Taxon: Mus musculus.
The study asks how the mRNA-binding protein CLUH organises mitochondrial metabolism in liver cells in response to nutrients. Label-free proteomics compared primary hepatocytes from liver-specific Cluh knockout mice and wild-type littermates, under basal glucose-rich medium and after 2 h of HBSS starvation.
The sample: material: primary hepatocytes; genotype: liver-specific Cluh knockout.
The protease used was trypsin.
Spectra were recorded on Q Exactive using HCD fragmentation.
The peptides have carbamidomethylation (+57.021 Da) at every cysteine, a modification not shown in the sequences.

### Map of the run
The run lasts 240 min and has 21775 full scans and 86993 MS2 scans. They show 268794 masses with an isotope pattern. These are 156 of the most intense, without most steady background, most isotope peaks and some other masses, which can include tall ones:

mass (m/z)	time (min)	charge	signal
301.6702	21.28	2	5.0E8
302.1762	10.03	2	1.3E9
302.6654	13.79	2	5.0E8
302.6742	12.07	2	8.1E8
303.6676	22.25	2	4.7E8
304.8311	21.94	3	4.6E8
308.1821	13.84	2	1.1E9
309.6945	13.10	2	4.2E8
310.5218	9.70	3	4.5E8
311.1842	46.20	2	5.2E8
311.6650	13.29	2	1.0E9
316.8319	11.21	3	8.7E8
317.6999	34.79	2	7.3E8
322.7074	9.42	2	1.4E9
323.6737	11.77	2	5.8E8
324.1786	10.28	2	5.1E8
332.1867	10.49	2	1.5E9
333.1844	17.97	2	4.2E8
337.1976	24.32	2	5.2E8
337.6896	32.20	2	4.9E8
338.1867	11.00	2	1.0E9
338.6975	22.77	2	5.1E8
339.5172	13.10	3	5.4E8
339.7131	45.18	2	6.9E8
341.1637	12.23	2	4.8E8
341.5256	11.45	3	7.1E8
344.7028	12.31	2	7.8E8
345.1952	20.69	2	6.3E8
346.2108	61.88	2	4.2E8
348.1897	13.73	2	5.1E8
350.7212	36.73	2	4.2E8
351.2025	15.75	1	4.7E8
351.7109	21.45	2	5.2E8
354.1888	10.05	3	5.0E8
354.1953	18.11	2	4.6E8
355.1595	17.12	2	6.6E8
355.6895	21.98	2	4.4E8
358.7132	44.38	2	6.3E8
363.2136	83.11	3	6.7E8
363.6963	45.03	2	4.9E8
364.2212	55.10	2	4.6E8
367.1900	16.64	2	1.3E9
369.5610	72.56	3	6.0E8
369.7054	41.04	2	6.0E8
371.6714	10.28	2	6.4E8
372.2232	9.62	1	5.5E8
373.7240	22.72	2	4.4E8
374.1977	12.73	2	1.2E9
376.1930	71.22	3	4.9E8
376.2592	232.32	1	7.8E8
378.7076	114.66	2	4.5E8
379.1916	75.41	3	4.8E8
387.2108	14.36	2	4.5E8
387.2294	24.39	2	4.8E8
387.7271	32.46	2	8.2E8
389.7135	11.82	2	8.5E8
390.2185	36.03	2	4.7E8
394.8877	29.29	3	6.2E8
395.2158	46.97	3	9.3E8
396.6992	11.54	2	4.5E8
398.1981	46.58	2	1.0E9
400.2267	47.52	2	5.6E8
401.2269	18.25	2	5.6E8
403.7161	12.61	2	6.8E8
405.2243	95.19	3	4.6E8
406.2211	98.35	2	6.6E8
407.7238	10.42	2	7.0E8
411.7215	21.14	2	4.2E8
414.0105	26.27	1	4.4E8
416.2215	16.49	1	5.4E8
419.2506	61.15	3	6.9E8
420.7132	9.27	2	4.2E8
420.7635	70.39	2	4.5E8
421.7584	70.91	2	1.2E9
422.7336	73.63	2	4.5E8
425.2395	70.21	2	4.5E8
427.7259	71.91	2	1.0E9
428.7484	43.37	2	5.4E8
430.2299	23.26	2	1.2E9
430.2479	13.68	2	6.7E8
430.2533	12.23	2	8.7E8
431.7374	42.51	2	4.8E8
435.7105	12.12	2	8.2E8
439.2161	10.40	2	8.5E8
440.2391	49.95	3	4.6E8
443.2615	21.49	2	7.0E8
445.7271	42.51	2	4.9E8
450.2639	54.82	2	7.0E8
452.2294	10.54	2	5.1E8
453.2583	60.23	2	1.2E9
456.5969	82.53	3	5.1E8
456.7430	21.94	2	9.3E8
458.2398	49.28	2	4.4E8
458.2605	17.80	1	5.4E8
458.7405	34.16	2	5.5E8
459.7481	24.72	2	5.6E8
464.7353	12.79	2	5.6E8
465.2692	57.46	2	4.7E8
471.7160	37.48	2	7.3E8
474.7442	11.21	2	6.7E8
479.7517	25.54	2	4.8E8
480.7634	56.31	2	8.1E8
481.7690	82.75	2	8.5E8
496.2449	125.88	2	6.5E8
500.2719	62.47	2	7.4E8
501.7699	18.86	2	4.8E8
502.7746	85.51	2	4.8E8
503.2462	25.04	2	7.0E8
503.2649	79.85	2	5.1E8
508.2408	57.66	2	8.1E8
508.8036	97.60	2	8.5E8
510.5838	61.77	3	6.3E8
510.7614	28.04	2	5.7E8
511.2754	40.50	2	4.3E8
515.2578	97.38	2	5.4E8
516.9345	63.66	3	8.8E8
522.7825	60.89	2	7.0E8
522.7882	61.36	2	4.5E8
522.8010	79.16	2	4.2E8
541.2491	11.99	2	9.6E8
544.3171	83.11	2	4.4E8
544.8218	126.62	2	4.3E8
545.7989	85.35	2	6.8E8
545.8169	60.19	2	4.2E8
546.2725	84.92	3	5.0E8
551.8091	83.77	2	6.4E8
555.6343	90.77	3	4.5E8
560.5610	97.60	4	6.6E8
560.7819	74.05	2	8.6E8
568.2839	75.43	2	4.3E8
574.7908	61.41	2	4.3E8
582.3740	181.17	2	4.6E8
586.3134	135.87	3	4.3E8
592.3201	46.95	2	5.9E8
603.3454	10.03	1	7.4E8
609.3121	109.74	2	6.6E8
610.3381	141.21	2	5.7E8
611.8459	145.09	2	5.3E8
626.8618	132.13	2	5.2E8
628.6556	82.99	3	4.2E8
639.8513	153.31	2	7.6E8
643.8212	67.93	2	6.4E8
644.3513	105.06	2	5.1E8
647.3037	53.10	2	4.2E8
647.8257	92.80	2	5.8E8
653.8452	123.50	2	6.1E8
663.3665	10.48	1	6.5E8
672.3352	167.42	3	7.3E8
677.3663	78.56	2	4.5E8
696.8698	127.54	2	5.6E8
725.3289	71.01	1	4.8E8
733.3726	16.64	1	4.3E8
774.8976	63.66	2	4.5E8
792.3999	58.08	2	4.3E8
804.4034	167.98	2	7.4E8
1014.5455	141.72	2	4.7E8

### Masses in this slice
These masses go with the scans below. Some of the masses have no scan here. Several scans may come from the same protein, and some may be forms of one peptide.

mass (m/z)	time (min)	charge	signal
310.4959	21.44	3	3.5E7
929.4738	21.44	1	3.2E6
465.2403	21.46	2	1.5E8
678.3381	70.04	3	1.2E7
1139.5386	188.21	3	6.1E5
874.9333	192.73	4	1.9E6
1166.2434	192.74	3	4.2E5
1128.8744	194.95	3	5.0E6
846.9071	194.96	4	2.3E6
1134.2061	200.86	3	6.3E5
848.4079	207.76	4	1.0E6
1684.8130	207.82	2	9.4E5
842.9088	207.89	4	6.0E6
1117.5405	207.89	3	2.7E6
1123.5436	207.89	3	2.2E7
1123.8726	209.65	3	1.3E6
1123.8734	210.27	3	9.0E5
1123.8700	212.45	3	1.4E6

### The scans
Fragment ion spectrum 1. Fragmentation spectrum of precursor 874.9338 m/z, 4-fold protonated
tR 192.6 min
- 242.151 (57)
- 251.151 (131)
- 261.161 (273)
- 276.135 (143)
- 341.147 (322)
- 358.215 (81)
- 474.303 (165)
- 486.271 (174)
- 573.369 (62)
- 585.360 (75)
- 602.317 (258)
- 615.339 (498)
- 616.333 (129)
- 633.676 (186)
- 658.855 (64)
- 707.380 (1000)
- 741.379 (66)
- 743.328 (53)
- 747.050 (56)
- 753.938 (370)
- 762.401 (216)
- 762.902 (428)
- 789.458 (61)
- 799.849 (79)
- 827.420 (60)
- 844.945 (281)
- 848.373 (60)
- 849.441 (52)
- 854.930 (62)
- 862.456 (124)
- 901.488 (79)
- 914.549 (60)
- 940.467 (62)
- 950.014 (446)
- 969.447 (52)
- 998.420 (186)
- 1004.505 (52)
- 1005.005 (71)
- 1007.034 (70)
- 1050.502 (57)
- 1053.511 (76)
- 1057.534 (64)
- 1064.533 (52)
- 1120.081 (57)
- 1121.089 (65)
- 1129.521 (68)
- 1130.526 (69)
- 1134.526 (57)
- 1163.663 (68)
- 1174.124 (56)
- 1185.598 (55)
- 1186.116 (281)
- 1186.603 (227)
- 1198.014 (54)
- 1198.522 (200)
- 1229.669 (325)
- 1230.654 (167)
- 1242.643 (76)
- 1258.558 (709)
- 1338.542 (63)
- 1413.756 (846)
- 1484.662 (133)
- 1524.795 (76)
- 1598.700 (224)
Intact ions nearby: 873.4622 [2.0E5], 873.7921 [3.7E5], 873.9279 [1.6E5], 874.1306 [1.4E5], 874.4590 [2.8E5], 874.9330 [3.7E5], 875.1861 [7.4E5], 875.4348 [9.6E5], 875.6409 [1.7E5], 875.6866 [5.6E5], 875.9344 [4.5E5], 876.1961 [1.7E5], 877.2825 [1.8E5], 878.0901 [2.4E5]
Best match: FILDGWHEMEPENPLFQPSPSMNNLVAQKK (highly likely, 90%)
Fragment ions: 261.161 (b2); 276.135 (FQ internal); 341.147 (PEN internal); 358.215 (PLF internal); 474.303 (y4); 486.271 (PLFQ internal); 573.369 (y5); 615.339 (y11(2+)); 633.676 (y17(3+)); 658.855 (y12(2+)); 707.380 (y13(2+)); 747.050 (y20(3+)); 762.401 (y14-H2O(2+)); 762.902 (y14-NH3(2+)); 799.849 (b13(2+)); 844.945 (y15(2+)); 848.373 (b14(2+)); 901.488 (y16(2+)); 914.549 (y8); 950.014 (y17(2+)); 969.447 (b16-H2O(2+)); 1007.034 (y18(2+)); 1120.081 (y20(2+)); 1129.521 (b9); 1130.526 (b9 M+1); 1134.526 (b19(2+)); 1229.669 (y11); 1258.558 (b10); 1413.756 (y13); 1484.662 (b12); 1524.795 (y14-NH3); 1598.700 (b13)

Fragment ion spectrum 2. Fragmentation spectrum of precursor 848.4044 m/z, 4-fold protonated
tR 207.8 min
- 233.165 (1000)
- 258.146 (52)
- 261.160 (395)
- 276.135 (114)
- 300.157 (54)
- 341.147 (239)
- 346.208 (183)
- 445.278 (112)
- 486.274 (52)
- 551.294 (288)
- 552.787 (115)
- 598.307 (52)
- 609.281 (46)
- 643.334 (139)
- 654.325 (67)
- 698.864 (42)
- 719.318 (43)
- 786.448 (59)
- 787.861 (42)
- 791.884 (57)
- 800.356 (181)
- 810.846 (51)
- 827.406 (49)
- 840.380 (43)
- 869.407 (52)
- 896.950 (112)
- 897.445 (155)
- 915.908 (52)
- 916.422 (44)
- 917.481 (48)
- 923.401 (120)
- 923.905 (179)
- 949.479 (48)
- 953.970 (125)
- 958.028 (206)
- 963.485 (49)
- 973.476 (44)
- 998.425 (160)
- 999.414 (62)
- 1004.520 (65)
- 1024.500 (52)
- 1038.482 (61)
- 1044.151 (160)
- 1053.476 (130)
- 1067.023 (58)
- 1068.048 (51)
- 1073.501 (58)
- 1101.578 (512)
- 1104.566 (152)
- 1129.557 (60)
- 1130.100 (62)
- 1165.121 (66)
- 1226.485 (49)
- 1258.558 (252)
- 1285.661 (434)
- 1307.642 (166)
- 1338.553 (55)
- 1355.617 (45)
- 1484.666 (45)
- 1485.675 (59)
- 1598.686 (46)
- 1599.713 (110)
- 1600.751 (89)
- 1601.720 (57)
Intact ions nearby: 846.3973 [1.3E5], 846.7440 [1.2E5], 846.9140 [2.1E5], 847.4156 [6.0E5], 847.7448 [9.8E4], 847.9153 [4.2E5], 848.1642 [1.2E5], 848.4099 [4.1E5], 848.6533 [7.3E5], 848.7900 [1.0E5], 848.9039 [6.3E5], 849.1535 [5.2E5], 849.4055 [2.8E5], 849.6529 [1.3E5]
Best match: unidentified

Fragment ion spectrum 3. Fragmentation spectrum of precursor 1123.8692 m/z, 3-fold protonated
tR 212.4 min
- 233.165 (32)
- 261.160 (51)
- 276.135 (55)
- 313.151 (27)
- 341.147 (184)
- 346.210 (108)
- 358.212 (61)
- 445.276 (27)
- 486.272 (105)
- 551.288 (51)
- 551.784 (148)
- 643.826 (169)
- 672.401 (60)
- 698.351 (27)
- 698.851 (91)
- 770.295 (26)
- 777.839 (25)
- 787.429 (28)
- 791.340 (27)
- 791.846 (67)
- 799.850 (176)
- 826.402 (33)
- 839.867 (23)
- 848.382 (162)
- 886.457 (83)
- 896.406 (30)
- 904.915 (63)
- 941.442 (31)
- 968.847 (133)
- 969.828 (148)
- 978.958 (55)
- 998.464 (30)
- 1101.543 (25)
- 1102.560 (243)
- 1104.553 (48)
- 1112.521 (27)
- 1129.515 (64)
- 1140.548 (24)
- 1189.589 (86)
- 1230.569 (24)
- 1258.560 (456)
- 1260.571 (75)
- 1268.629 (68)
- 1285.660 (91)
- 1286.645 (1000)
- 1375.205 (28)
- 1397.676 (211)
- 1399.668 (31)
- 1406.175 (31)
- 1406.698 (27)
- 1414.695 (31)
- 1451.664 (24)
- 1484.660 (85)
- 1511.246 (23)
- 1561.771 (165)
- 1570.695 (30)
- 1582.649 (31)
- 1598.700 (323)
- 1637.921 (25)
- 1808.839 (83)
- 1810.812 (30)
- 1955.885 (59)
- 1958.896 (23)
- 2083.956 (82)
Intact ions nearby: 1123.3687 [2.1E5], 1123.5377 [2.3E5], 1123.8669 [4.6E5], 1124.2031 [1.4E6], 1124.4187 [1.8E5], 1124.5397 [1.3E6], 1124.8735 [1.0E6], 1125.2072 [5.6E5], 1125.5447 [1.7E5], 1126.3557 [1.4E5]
Against scan 1, the neutral mass is about 127.12 Da lighter. The peaks in common include scan 1's b2, b9, b10, b12, b13, b13(2+) and b14(2+). Shifted by that mass, divided by the ion's charge: that scan's y8 to 787.429 (y7 here), y11 to 1102.560 (y10 here), y11(2+) to 551.784 (y10(2+) here), y13 to 1286.645 (y12 here), y13(2+) to 643.826 (y12(2+) here).
Best match: FILDGWHEMEPENPLFQPSPSMN[Deamidated]NLVAQK (highly likely, 95%)
Fragment ions: 233.165 (a2); 261.160 (b2); 276.135 (FQ internal); 313.151 (QPS internal); 341.147 (PEN internal); 346.210 (y3); 358.212 (PLF internal); 445.276 (y4); 486.272 (PLFQ internal); 551.784 (y10(2+)); 643.826 (y12(2+)); 672.401 (y6); 698.351 (PENPLF internal); 698.851 (y13-H2O(2+)); 787.429 (y7); 791.340 (b13-NH3(2+)); 799.850 (b13(2+)); 839.867 (b14-NH3(2+)); 848.382 (b14(2+)); 886.457 (y16(2+)); 896.406 (b15-NH3(2+)); 904.915 (b15(2+)); 998.464 (b8); 1102.560 (y10); 1112.521 (y20-NH3(2+)); 1129.515 (b9); 1189.589 (y11); 1230.569 (a10); 1258.560 (b10); 1268.629 (y12-H2O); 1286.645 (y12); 1397.676 (y13-NH3); 1414.695 (y13); 1484.660 (b12); 1561.771 (y14); 1570.695 (a13); 1598.700 (b13); 1808.839 (b15); 1955.885 (b16); 2083.956 (b17)

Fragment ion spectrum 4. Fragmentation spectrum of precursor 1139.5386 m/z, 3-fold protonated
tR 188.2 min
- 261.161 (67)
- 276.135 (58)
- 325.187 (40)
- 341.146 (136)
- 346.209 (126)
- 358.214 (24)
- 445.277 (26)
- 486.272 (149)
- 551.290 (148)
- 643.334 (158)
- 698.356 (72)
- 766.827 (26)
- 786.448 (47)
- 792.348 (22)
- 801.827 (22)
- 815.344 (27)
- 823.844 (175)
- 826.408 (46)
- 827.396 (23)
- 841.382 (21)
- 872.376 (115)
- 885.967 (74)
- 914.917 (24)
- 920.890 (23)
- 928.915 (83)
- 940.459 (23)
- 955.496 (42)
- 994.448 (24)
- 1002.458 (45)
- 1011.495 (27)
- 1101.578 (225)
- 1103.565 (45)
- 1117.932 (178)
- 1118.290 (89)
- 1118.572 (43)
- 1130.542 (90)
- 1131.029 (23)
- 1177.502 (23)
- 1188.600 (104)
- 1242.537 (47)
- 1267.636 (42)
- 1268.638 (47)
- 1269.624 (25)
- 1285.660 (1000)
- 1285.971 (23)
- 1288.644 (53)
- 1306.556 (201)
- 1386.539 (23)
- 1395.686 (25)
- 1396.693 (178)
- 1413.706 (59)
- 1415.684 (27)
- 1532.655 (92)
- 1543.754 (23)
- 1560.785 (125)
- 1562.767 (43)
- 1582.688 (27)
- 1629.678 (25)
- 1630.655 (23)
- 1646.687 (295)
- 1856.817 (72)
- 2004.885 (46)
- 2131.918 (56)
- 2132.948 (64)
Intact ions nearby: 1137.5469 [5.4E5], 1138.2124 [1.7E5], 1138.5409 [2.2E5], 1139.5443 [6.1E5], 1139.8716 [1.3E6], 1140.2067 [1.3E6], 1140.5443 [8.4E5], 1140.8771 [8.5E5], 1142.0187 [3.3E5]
Relative to scan 3, this peptide measures about 47.01 Da heavier. Shared peaks include scan 3's b2, y3 and y4.
Best match: FILDGW[Dioxidation]HEM[Oxidation]EPENPLFQPSPSMNNLVAQK (more likely than not, 75%)
Fragment ions: 261.161 (b2); 276.135 (FQ internal); 325.187 (NPL internal); 341.146 (PEN internal); 346.209 (y3); 358.214 (PLF internal); 445.277 (y4); 486.272 (PLFQ internal); 551.290 (y10(2+)); 643.334 (y12(2+)); 698.356 (y13-H2O(2+)); 766.827 (b12(2+)); 786.448 (y7); 815.344 (b13-NH3(2+)); 823.844 (b13(2+)); 872.376 (b14(2+)); 885.967 (y16(2+)); 928.915 (b15(2+)); 1002.458 (b16(2+)); 1101.578 (y10); 1177.502 (b9); 1188.600 (y11); 1267.636 (y12-H2O); 1268.638 (y12-NH3); 1285.660 (y12); 1306.556 (b10); 1396.693 (y13-NH3); 1413.706 (y13); 1532.655 (b12); 1543.754 (y14-NH3); 1560.785 (y14); 1582.688 (b13-CH4SO); 1629.678 (b13-NH3); 1646.687 (b13); 1856.817 (b15)

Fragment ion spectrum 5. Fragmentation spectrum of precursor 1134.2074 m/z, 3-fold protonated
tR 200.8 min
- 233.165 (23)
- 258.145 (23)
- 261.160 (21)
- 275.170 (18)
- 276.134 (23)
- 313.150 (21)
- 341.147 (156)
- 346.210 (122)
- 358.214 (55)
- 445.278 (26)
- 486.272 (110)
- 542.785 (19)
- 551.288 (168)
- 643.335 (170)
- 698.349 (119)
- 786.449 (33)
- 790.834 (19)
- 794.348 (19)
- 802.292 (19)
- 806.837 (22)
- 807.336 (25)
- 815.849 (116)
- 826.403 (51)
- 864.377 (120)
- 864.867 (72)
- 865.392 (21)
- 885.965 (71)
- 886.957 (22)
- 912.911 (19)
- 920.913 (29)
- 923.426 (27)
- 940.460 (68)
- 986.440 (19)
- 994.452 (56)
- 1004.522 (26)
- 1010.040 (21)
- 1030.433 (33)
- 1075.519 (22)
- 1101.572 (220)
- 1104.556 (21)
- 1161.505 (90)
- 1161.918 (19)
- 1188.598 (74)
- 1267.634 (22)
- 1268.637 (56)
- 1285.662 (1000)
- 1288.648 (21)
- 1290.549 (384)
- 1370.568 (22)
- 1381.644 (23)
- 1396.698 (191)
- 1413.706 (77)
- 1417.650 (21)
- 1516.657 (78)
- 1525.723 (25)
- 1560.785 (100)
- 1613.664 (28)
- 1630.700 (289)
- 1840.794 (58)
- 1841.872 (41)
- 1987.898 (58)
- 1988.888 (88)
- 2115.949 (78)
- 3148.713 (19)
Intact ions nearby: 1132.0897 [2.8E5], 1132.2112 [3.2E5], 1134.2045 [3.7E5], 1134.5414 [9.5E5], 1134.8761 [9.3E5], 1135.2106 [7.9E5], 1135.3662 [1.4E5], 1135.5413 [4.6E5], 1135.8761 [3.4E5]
Against scan 3, this peptide measures about 31.01 Da heavier. Shared peaks include scan 3's b2, y3 and y4.
Best match: FILDGW[Oxidation]HEM[Oxidation]EPENPLFQPSPSMNNLVAQK (about even, 55%) or FILDGWH[Oxidation]EM[Oxidation]EPENPLFQPSPSMNNLVAQK (less likely, 10%)
Same sequence; the site is what is uncertain.
Fragment ions (first sequence): 233.165 (a2); 258.145 (y2-NH3); 261.160 (b2); 275.170 (y2); 276.134 (FQ internal); 313.150 (QPS internal); 341.147 (PEN internal); 346.210 (y3); 358.214 (PLF internal); 445.278 (y4); 486.272 (PLFQ internal); 542.785 (y10-NH3(2+)); 551.288 (y10(2+)); 643.335 (y12(2+)); 698.349 (y13-H2O(2+)); 786.449 (y7); 806.837 (b13-H2O(2+)); 807.336 (b13-NH3(2+)); 815.849 (b13(2+)); 864.377 (b14(2+)); 885.965 (y16(2+)); 920.913 (b15(2+)); 994.452 (b16(2+)); 1004.522 (y9); 1101.572 (y10); 1161.505 (b9); 1188.598 (y11); 1267.634 (y12-H2O); 1268.637 (y12-NH3); 1285.662 (y12); 1290.549 (b10); 1396.698 (y13-NH3); 1413.706 (y13); 1516.657 (b12); 1560.785 (y14); 1613.664 (b13-NH3); 1630.700 (b13); 1987.898 (b16); 1988.888 (b16 M+1); 2115.949 (b17)

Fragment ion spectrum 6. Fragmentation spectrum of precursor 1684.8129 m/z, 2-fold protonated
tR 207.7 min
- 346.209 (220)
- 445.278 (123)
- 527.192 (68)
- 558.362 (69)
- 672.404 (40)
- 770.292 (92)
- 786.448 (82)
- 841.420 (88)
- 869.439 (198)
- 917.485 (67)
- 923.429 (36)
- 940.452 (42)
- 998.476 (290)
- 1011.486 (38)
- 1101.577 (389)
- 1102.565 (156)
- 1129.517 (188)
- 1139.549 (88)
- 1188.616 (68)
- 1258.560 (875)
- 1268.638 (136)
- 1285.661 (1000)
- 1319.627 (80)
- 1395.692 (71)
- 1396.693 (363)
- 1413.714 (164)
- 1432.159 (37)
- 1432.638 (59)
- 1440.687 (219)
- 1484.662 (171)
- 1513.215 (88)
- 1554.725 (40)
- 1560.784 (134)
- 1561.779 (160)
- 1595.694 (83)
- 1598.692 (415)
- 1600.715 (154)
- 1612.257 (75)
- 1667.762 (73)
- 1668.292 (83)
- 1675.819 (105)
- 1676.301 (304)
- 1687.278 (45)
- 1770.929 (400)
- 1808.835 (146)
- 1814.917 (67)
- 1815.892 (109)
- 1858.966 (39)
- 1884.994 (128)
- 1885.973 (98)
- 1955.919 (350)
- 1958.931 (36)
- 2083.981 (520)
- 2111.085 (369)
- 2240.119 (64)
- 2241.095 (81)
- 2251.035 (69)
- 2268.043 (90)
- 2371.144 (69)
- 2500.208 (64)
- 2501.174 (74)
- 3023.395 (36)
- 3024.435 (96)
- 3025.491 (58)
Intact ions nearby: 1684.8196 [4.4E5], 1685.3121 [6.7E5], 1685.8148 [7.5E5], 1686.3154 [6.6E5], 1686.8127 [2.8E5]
Against scan 3, this peptide measures about 0.97 Da lighter. Shared peaks include that scan's b12, b13, b15, b16, b17, y3, y4 and y6. Moved by the same mass: scan 3's y7 to 786.448, y10 to 1101.577, y11 to 1188.616, y12 to 1285.661, y13 to 1413.714.
Best match: FILDGWHEMEPENPLFQPSPSMNNLVAQK (almost certain, 99%)
Fragment ions: 346.209 (y3); 445.278 (y4); 527.192 (HEME internal); 558.362 (y5); 672.404 (y6); 786.448 (y7); 869.439 (b7); 917.485 (y8); 998.476 (b8); 1101.577 (y10); 1129.517 (b9); 1188.616 (y11); 1258.560 (b10); 1268.638 (y12-NH3); 1285.661 (y12); 1395.692 (y13-H2O); 1396.693 (y13-NH3); 1413.714 (y13); 1432.159 (y25-NH3(2+)); 1440.687 (y25(2+)); 1484.662 (b12); 1554.725 (y27(2+)); 1560.784 (y14); 1561.779 (y14 M+1); 1598.692 (b13); 1675.819 (precursor-H2O(2+)); 1676.301 (precursor-NH3(2+)); 1770.929 (y16); 1808.835 (b15); 1884.994 (y17); 1955.919 (b16); 2083.981 (b17); 2111.085 (y19); 2240.119 (y20); 2251.035 (b19-NH3); 2268.043 (b19); 2371.144 (y21); 2500.208 (y22); 3023.395 (b26)

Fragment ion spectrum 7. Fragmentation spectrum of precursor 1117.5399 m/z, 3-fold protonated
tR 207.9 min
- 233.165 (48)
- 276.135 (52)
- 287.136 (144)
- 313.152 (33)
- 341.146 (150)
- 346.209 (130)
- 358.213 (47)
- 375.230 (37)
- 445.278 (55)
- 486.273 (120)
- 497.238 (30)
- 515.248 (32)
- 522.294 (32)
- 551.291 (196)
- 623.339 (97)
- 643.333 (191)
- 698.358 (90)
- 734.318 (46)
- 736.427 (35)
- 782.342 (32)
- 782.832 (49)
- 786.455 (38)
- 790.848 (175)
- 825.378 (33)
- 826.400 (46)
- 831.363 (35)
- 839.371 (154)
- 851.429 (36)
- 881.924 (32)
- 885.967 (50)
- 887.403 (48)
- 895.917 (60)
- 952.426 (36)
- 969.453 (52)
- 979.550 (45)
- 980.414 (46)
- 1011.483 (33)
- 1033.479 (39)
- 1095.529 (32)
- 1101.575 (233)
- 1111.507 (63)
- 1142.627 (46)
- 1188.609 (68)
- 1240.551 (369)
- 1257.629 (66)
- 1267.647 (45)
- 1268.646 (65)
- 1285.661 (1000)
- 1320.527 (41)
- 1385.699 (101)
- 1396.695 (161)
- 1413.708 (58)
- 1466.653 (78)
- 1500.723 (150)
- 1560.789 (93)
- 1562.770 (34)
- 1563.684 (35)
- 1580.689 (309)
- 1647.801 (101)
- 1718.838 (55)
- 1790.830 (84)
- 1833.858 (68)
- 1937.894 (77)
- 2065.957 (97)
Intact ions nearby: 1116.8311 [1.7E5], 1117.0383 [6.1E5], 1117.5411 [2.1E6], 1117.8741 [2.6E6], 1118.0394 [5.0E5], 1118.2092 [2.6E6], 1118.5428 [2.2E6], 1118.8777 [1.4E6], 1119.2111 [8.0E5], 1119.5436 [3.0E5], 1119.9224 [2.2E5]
Compared with scan 6, the neutral mass is about 18.01 Da lighter. Recurring here: that scan's y3, y4, y7, y10, y11, y12, y13 and y14. Moved by the same mass: scan 6's b7 to 851.429, b9 to 1111.507, b10 to 1240.551, b12 to 1466.653, b13 to 1580.689.
Best match: FILD[Dehydrated]GWHEMEPENPLFQPSPSMNNLVAQK (more likely than not, 70%) or FILDGWHE[Dehydrated]MEPENPLFQPSPSMNNLVAQK (less likely, 10%)
Same sequence; the site is what is uncertain.
Fragment ions (first sequence): 233.165 (a2); 276.135 (FQ internal); 313.152 (QPS internal); 341.146 (PEN internal); 346.209 (y3); 358.213 (PLF internal); 445.278 (y4); 486.273 (PLFQ internal); 551.291 (y10(2+)); 643.333 (y12(2+)); 698.358 (y13-H2O(2+)); 782.342 (b13-NH3(2+)); 786.455 (y7); 790.848 (b13(2+)); 839.371 (b14(2+)); 851.429 (b7); 885.967 (y16(2+)); 887.403 (b15-NH3(2+)); 895.917 (b15(2+)); 969.453 (b16(2+)); 1033.479 (b17(2+)); 1101.575 (y10); 1111.507 (b9); 1188.609 (y11); 1240.551 (b10); 1267.647 (y12-H2O); 1268.646 (y12-NH3); 1285.661 (y12); 1396.695 (y13-NH3); 1413.708 (y13); 1466.653 (b12); 1560.789 (y14); 1580.689 (b13); 1790.830 (b15); 1937.894 (b16); 2065.957 (b17)

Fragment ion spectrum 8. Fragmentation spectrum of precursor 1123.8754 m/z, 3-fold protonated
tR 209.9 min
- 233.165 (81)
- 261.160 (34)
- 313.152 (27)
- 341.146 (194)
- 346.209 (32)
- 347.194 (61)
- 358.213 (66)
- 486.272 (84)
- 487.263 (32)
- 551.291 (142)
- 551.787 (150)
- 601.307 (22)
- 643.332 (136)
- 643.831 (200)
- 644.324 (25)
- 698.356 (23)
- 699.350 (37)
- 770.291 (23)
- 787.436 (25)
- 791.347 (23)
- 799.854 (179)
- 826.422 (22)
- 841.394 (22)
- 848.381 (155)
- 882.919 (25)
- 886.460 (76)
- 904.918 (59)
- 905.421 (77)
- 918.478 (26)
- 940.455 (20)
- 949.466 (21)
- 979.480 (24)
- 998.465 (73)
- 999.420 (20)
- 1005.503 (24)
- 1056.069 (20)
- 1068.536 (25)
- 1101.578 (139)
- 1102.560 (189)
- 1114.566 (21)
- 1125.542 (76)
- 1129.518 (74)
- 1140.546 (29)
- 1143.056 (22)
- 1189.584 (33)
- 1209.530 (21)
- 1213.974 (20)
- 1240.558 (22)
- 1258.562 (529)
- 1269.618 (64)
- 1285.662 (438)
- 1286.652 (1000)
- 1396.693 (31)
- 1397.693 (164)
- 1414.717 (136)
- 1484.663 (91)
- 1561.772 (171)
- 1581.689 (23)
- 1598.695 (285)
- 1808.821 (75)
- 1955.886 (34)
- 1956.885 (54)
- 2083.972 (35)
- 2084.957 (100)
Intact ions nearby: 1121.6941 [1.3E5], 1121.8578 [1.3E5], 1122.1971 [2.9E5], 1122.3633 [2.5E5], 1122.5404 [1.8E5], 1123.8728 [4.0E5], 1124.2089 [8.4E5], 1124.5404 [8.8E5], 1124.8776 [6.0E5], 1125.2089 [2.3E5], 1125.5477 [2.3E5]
Same precursor as scan 3, but 2 min earlier. A modification may sit on another residue here, which would move the fragments between the two sites. The peaks in common include that scan's y10, y10(2+), y11, y12, y12(2+), y13, y14 and y16(2+).
Best match: FILDGWHEMEPENPLFQPSPSMNNLVAQ[Deamidated]K (about even, 60%) or FILDGWHEMEPENPLFQPSPSMNN[Deamidated]LVAQK (less likely, 20%) or FILDGWHEMEPENPLFQPSPSMN[Deamidated]NLVAQK (less likely, 15%)
Same sequence; the site is what is uncertain.
Fragment ions (first sequence): 233.165 (a2); 261.160 (b2); 313.152 (QPS internal); 341.146 (PEN internal); 347.194 (y3); 358.213 (PLF internal); 486.272 (PLFQ internal); 551.787 (y10(2+)); 643.831 (y12(2+)); 698.356 (PENPLF internal); 699.350 (y13-NH3(2+)); 787.436 (y7); 791.347 (b13-NH3(2+)); 799.854 (b13(2+)); 848.381 (b14(2+)); 886.460 (y16(2+)); 904.918 (b15(2+)); 905.421 (b15(2+) M+1); 918.478 (y8); 998.465 (b8); 1005.503 (y9); 1102.560 (y10); 1125.542 (b19-H2O(2+)); 1129.518 (b9); 1189.584 (y11); 1240.558 (b10-H2O); 1258.562 (b10); 1269.618 (y12-NH3); 1286.652 (y12); 1396.693 (y13-H2O); 1397.693 (y13-NH3); 1414.717 (y13); 1484.663 (b12); 1561.772 (y14); 1581.689 (b13-NH3); 1598.695 (b13); 1808.821 (b15); 1955.886 (b16); 1956.885 (b16 M+1); 2083.972 (b17)

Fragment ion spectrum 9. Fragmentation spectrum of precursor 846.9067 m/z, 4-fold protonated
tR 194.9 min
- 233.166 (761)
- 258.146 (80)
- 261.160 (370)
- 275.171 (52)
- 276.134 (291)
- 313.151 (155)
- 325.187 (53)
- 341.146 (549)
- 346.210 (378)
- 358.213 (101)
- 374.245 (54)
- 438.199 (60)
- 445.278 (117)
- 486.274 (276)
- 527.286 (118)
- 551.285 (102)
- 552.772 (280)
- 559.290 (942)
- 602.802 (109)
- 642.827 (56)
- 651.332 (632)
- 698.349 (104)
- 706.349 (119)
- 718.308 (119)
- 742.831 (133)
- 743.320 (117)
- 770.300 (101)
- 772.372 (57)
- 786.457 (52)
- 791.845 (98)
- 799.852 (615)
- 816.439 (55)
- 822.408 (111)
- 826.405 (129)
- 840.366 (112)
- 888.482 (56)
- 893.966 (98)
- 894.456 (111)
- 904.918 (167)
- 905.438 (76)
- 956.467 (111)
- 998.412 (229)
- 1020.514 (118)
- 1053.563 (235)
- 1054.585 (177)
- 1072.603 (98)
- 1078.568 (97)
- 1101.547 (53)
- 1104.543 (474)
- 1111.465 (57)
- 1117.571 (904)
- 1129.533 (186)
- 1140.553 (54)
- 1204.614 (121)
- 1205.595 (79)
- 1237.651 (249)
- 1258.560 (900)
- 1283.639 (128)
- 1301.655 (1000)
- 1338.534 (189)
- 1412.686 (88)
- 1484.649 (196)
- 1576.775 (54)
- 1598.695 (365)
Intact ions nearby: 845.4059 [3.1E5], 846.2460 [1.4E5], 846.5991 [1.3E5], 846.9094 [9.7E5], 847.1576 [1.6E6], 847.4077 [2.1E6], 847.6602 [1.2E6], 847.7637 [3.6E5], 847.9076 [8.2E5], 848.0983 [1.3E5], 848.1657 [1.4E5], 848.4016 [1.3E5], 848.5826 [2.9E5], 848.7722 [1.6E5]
Compared with scan 6, this peptide measures about 15.99 Da heavier. The peaks in common include scan 6's b10, b12, b13, y3, y4 and y7. Moved by the same mass: that scan's y10 to 1117.571, y11 to 1204.614, y12 to 1301.655, y14 to 1576.775.
Best match: FILDGWHEMEPENPLFQPSPSM[Oxidation]NNLVAQK (almost certain, 99%)
Fragment ions: 233.166 (a2); 258.146 (y2-NH3); 261.160 (b2); 275.171 (y2); 276.134 (FQ internal); 313.151 (QPS internal); 325.187 (NPL internal); 341.146 (PEN internal); 346.210 (y3); 358.213 (PLF internal); 374.245 (b3); 438.199 (PENP internal); 445.278 (y4); 486.274 (PLFQ internal); 527.286 (y10-CH4SO(2+)); 551.285 (PENPL internal); 559.290 (y10(2+)); 602.802 (y11(2+)); 642.827 (y12-NH3(2+)); 651.332 (y12(2+)); 698.349 (PENPLF internal); 706.349 (y13-H2O(2+)); 742.831 (b12(2+)); 786.457 (y7); 799.852 (b13(2+)); 893.966 (y16(2+)); 904.918 (b15(2+)); 1020.514 (y9); 1117.571 (y10); 1204.614 (y11); 1237.651 (y12-CH4SO); 1258.560 (b10); 1283.639 (y12-H2O); 1301.655 (y12); 1412.686 (y13-NH3); 1484.649 (b12); 1576.775 (y14); 1598.695 (b13)

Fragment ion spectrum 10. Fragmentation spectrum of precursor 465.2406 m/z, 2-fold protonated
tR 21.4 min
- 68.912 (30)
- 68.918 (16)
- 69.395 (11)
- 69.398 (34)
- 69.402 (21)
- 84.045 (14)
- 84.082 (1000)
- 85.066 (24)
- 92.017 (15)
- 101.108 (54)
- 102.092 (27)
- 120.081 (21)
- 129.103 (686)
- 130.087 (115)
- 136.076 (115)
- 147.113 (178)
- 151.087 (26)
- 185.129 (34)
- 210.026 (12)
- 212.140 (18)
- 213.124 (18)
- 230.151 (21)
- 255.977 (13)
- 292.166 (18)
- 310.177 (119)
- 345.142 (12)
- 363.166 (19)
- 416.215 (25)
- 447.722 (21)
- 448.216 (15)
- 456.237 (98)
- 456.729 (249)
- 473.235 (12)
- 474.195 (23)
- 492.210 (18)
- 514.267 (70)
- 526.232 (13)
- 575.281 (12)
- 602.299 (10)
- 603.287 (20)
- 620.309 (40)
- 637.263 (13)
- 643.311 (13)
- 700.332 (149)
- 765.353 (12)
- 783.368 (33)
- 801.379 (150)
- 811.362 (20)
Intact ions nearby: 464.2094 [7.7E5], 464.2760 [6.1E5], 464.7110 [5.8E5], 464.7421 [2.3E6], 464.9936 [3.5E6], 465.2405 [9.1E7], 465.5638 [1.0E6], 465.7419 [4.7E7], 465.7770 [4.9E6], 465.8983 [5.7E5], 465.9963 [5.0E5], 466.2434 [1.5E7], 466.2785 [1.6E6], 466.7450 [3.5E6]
Best match: KTGEGFYK (almost certain, 99%)
Fragment ions: 84.045 (imm E-H2O); 84.082 (imm K-NH3); 101.108 (a1); 120.081 (imm F); 129.103 (y1-H2O); 130.087 (y1-NH3); 136.076 (imm Y); 147.113 (y1); 212.140 (b2-H2O); 213.124 (b2-NH3); 230.151 (b2); 292.166 (y2-H2O); 310.177 (y2); 345.142 (TGEG internal); 416.215 (b4); 456.237 (precursor-H2O(2+)); 456.729 (precursor-NH3(2+)); 473.235 (b5); 514.267 (y4); 602.299 (b6-H2O); 620.309 (b6); 643.311 (y5); 700.332 (y6); 765.353 (b7-H2O); 783.368 (b7); 801.379 (y7)

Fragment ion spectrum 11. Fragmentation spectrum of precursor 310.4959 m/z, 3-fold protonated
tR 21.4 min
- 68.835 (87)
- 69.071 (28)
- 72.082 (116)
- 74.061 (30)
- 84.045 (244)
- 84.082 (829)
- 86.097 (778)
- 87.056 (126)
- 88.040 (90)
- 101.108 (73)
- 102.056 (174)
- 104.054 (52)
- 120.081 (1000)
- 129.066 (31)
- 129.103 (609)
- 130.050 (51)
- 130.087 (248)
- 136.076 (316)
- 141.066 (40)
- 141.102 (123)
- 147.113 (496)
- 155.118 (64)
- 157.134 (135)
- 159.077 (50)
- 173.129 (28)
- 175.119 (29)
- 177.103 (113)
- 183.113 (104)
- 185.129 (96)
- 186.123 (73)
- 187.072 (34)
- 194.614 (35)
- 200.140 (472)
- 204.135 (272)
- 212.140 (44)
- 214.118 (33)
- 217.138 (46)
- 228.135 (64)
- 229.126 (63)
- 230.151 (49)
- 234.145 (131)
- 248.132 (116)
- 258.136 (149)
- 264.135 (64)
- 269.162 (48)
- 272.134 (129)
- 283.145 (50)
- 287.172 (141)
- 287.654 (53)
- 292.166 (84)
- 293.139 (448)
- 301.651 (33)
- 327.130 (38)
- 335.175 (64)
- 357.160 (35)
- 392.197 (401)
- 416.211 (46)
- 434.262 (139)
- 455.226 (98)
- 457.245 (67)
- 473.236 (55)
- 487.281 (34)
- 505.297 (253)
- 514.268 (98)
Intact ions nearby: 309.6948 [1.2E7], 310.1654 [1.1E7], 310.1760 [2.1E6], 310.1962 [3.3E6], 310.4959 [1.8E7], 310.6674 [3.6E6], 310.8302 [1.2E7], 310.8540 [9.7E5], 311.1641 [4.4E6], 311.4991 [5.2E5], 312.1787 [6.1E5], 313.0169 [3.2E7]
Same neutral mass as scan 10, at another charge and at about the same time. The peaks in common include that scan's b2, b4, b5, y1 and y4.
Best match: KTGEGFYK (almost certain, 99%)
Fragment ions: 74.061 (y1(2+)); 84.045 (imm E-H2O); 84.082 (imm K-NH3); 101.108 (a1); 102.056 (imm E); 120.081 (imm F); 129.103 (y1-H2O); 130.087 (y1-NH3); 136.076 (imm Y); 147.113 (y1); 212.140 (b2-H2O); 229.126 (y3(2+)); 230.151 (b2); 269.162 (b3-H2O); 287.172 (b3); 292.166 (y2-H2O); 301.651 (b6-H2O(2+)); 416.211 (b4); 455.226 (b5-H2O); 457.245 (y3); 473.236 (b5); 514.268 (y4)

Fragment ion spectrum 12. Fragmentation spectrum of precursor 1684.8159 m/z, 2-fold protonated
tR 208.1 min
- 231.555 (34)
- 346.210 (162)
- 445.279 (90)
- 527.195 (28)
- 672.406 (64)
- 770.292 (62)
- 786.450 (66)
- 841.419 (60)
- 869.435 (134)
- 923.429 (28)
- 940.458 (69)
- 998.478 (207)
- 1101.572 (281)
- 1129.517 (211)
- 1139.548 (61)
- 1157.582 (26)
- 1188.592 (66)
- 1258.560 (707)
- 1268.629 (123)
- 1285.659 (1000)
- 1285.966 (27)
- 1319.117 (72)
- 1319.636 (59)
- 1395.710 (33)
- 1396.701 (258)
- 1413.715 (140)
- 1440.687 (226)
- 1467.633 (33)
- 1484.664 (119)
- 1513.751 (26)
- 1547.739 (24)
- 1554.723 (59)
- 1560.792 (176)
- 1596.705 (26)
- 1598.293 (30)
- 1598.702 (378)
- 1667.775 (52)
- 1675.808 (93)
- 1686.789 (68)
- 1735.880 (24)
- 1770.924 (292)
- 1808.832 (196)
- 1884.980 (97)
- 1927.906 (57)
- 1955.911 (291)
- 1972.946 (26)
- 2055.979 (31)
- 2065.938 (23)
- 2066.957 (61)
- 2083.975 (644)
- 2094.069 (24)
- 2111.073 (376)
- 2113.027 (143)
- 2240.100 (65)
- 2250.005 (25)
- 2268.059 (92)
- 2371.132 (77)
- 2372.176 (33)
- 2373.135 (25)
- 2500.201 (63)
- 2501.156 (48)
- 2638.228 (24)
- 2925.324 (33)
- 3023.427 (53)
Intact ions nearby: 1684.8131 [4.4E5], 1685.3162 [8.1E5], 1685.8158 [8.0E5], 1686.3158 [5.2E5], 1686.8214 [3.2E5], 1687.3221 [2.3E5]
The same precursor as scan 6 and at about the same time. The peaks in common include scan 6's y16, y17, y19, y20, y21, y22, y25(2+) and y27(2+).
Best match: FILDGWHEMEPENPLFQPSPSMNNLVAQK (almost certain, 99%)
Fragment ions: 346.210 (y3); 445.279 (y4); 527.195 (HEME internal); 672.406 (y6); 786.450 (y7); 869.435 (b7); 998.478 (b8); 1101.572 (y10); 1129.517 (b9); 1188.592 (y11); 1258.560 (b10); 1268.629 (y12-NH3); 1285.659 (y12); 1319.117 (y23(2+)); 1395.710 (y13-H2O); 1396.701 (y13-NH3); 1413.715 (y13); 1440.687 (y25(2+)); 1484.664 (b12); 1547.739 (b27(2+)); 1554.723 (y27(2+)); 1560.792 (y14); 1598.702 (b13); 1675.808 (precursor-H2O(2+)); 1770.924 (y16); 1808.832 (b15); 1884.980 (y17); 1927.906 (a16); 1955.911 (b16); 2055.979 (a17); 2065.938 (b17-H2O); 2066.957 (b17-NH3); 2083.975 (b17); 2094.069 (y19-NH3); 2111.073 (y19); 2240.100 (y20); 2268.059 (b19); 2371.132 (y21); 2500.201 (y22); 3023.427 (b26)

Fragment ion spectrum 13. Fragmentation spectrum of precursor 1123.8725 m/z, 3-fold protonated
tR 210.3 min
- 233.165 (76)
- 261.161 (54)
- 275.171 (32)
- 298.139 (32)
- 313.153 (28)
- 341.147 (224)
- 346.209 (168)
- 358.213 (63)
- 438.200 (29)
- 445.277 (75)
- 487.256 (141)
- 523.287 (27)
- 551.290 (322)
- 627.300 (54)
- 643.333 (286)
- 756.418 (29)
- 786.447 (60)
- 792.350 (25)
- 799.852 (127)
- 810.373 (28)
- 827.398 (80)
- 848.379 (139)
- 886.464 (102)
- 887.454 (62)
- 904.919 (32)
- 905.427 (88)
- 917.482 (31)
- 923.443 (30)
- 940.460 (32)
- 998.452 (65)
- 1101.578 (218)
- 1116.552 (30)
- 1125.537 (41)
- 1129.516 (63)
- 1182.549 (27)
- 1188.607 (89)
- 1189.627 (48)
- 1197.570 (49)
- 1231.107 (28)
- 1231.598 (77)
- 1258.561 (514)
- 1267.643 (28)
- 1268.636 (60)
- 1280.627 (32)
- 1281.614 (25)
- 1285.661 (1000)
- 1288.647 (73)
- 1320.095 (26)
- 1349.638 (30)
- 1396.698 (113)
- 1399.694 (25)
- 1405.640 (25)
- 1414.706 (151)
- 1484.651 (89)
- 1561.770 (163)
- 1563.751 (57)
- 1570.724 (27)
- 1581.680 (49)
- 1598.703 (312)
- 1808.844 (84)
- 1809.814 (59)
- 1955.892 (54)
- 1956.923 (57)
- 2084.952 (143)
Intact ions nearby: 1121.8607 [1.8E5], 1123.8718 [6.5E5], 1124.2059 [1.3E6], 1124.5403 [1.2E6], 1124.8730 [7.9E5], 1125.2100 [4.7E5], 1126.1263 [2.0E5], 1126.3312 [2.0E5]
Same precursor as scan 3, but 2 min earlier. A modification may sit on another residue here, which would move the fragments between the two sites. The peaks in common include that scan's b15, b15(2+), b16, y3, y4, y13, y14 and y16(2+).
Best match: FILDGWHEMEPENPLFQ[Deamidated]PSPSMNNLVAQK (almost certain, 99%)
Fragment ions: 233.165 (a2); 261.161 (b2); 275.171 (y2); 341.147 (PEN internal); 346.209 (y3); 358.213 (PLF internal); 438.200 (PENP internal); 445.277 (y4); 487.256 (PLFQ[Deamidated] internal); 551.290 (y10(2+)); 643.333 (y12(2+)); 786.447 (y7); 799.852 (b13(2+)); 848.379 (b14(2+)); 886.464 (y16(2+)); 904.919 (b15(2+)); 917.482 (y8); 1101.578 (y10); 1129.516 (b9); 1188.607 (y11); 1258.561 (b10); 1267.643 (y12-H2O); 1268.636 (y12-NH3); 1285.661 (y12); 1396.698 (y13-H2O); 1414.706 (y13); 1484.651 (b12); 1561.770 (y14); 1581.680 (b13-NH3); 1598.703 (b13); 1808.844 (b15); 1955.892 (b16); 2084.952 (b17)

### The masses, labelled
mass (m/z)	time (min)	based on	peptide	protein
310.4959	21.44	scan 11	KTGEGFYK	Hadh
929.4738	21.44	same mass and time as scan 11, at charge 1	KTGEGFYK	Hadh
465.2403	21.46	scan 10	KTGEGFYK	Hadh
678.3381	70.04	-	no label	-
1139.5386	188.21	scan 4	FILDGW[Dioxidation]HEM[Oxidation]EPENPLFQPSPSMNNLVAQK (uncertain)	Hadh, if the peptide is right
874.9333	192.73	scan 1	FILDGWHEMEPENPLFQPSPSMNNLVAQKK	Hadh
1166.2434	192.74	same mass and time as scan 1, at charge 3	FILDGWHEMEPENPLFQPSPSMNNLVAQKK	Hadh
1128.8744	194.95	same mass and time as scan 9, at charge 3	FILDGWHEMEPENPLFQPSPSM[Oxidation]NNLVAQK	Hadh
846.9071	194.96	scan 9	FILDGWHEMEPENPLFQPSPSM[Oxidation]NNLVAQK	Hadh
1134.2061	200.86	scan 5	FILDGW[Oxidation]HEM[Oxidation]EPENPLFQPSPSMNNLVAQK (uncertain)	Hadh, if the peptide is right
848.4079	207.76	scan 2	no label	-
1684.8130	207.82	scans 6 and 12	FILDGWHEMEPENPLFQPSPSMNNLVAQK	Hadh
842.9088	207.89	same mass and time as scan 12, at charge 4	FILDGWHEMEPENPLFQPSPSMNNLVAQK	Hadh
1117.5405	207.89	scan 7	FILD[Dehydrated]GWHEMEPENPLFQPSPSMNNLVAQK (uncertain)	Hadh, if the peptide is right
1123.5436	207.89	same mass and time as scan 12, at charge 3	FILDGWHEMEPENPLFQPSPSMNNLVAQK	Hadh
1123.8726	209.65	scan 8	FILDGWHEMEPENPLFQPSPSMNNLVAQ[Deamidated]K (site uncertain)	Hadh
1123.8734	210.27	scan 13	FILDGWHEMEPENPLFQ[Deamidated]PSPSMNNLVAQK	Hadh
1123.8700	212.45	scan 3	FILDGWHEMEPENPLFQPSPSMN[Deamidated]NLVAQK	Hadh

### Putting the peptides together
- Scans 1, 3, 6, 8, 9, 10, 11, 12 and 13: 3 peptides of Hydroxyacyl-coenzyme A dehydrogenase, mitochondrial (Hadh, Q61425). These scans cover residues 272-301 and 305-312 of its 314 residues. Scans 4, 5 and 7 may belong here too.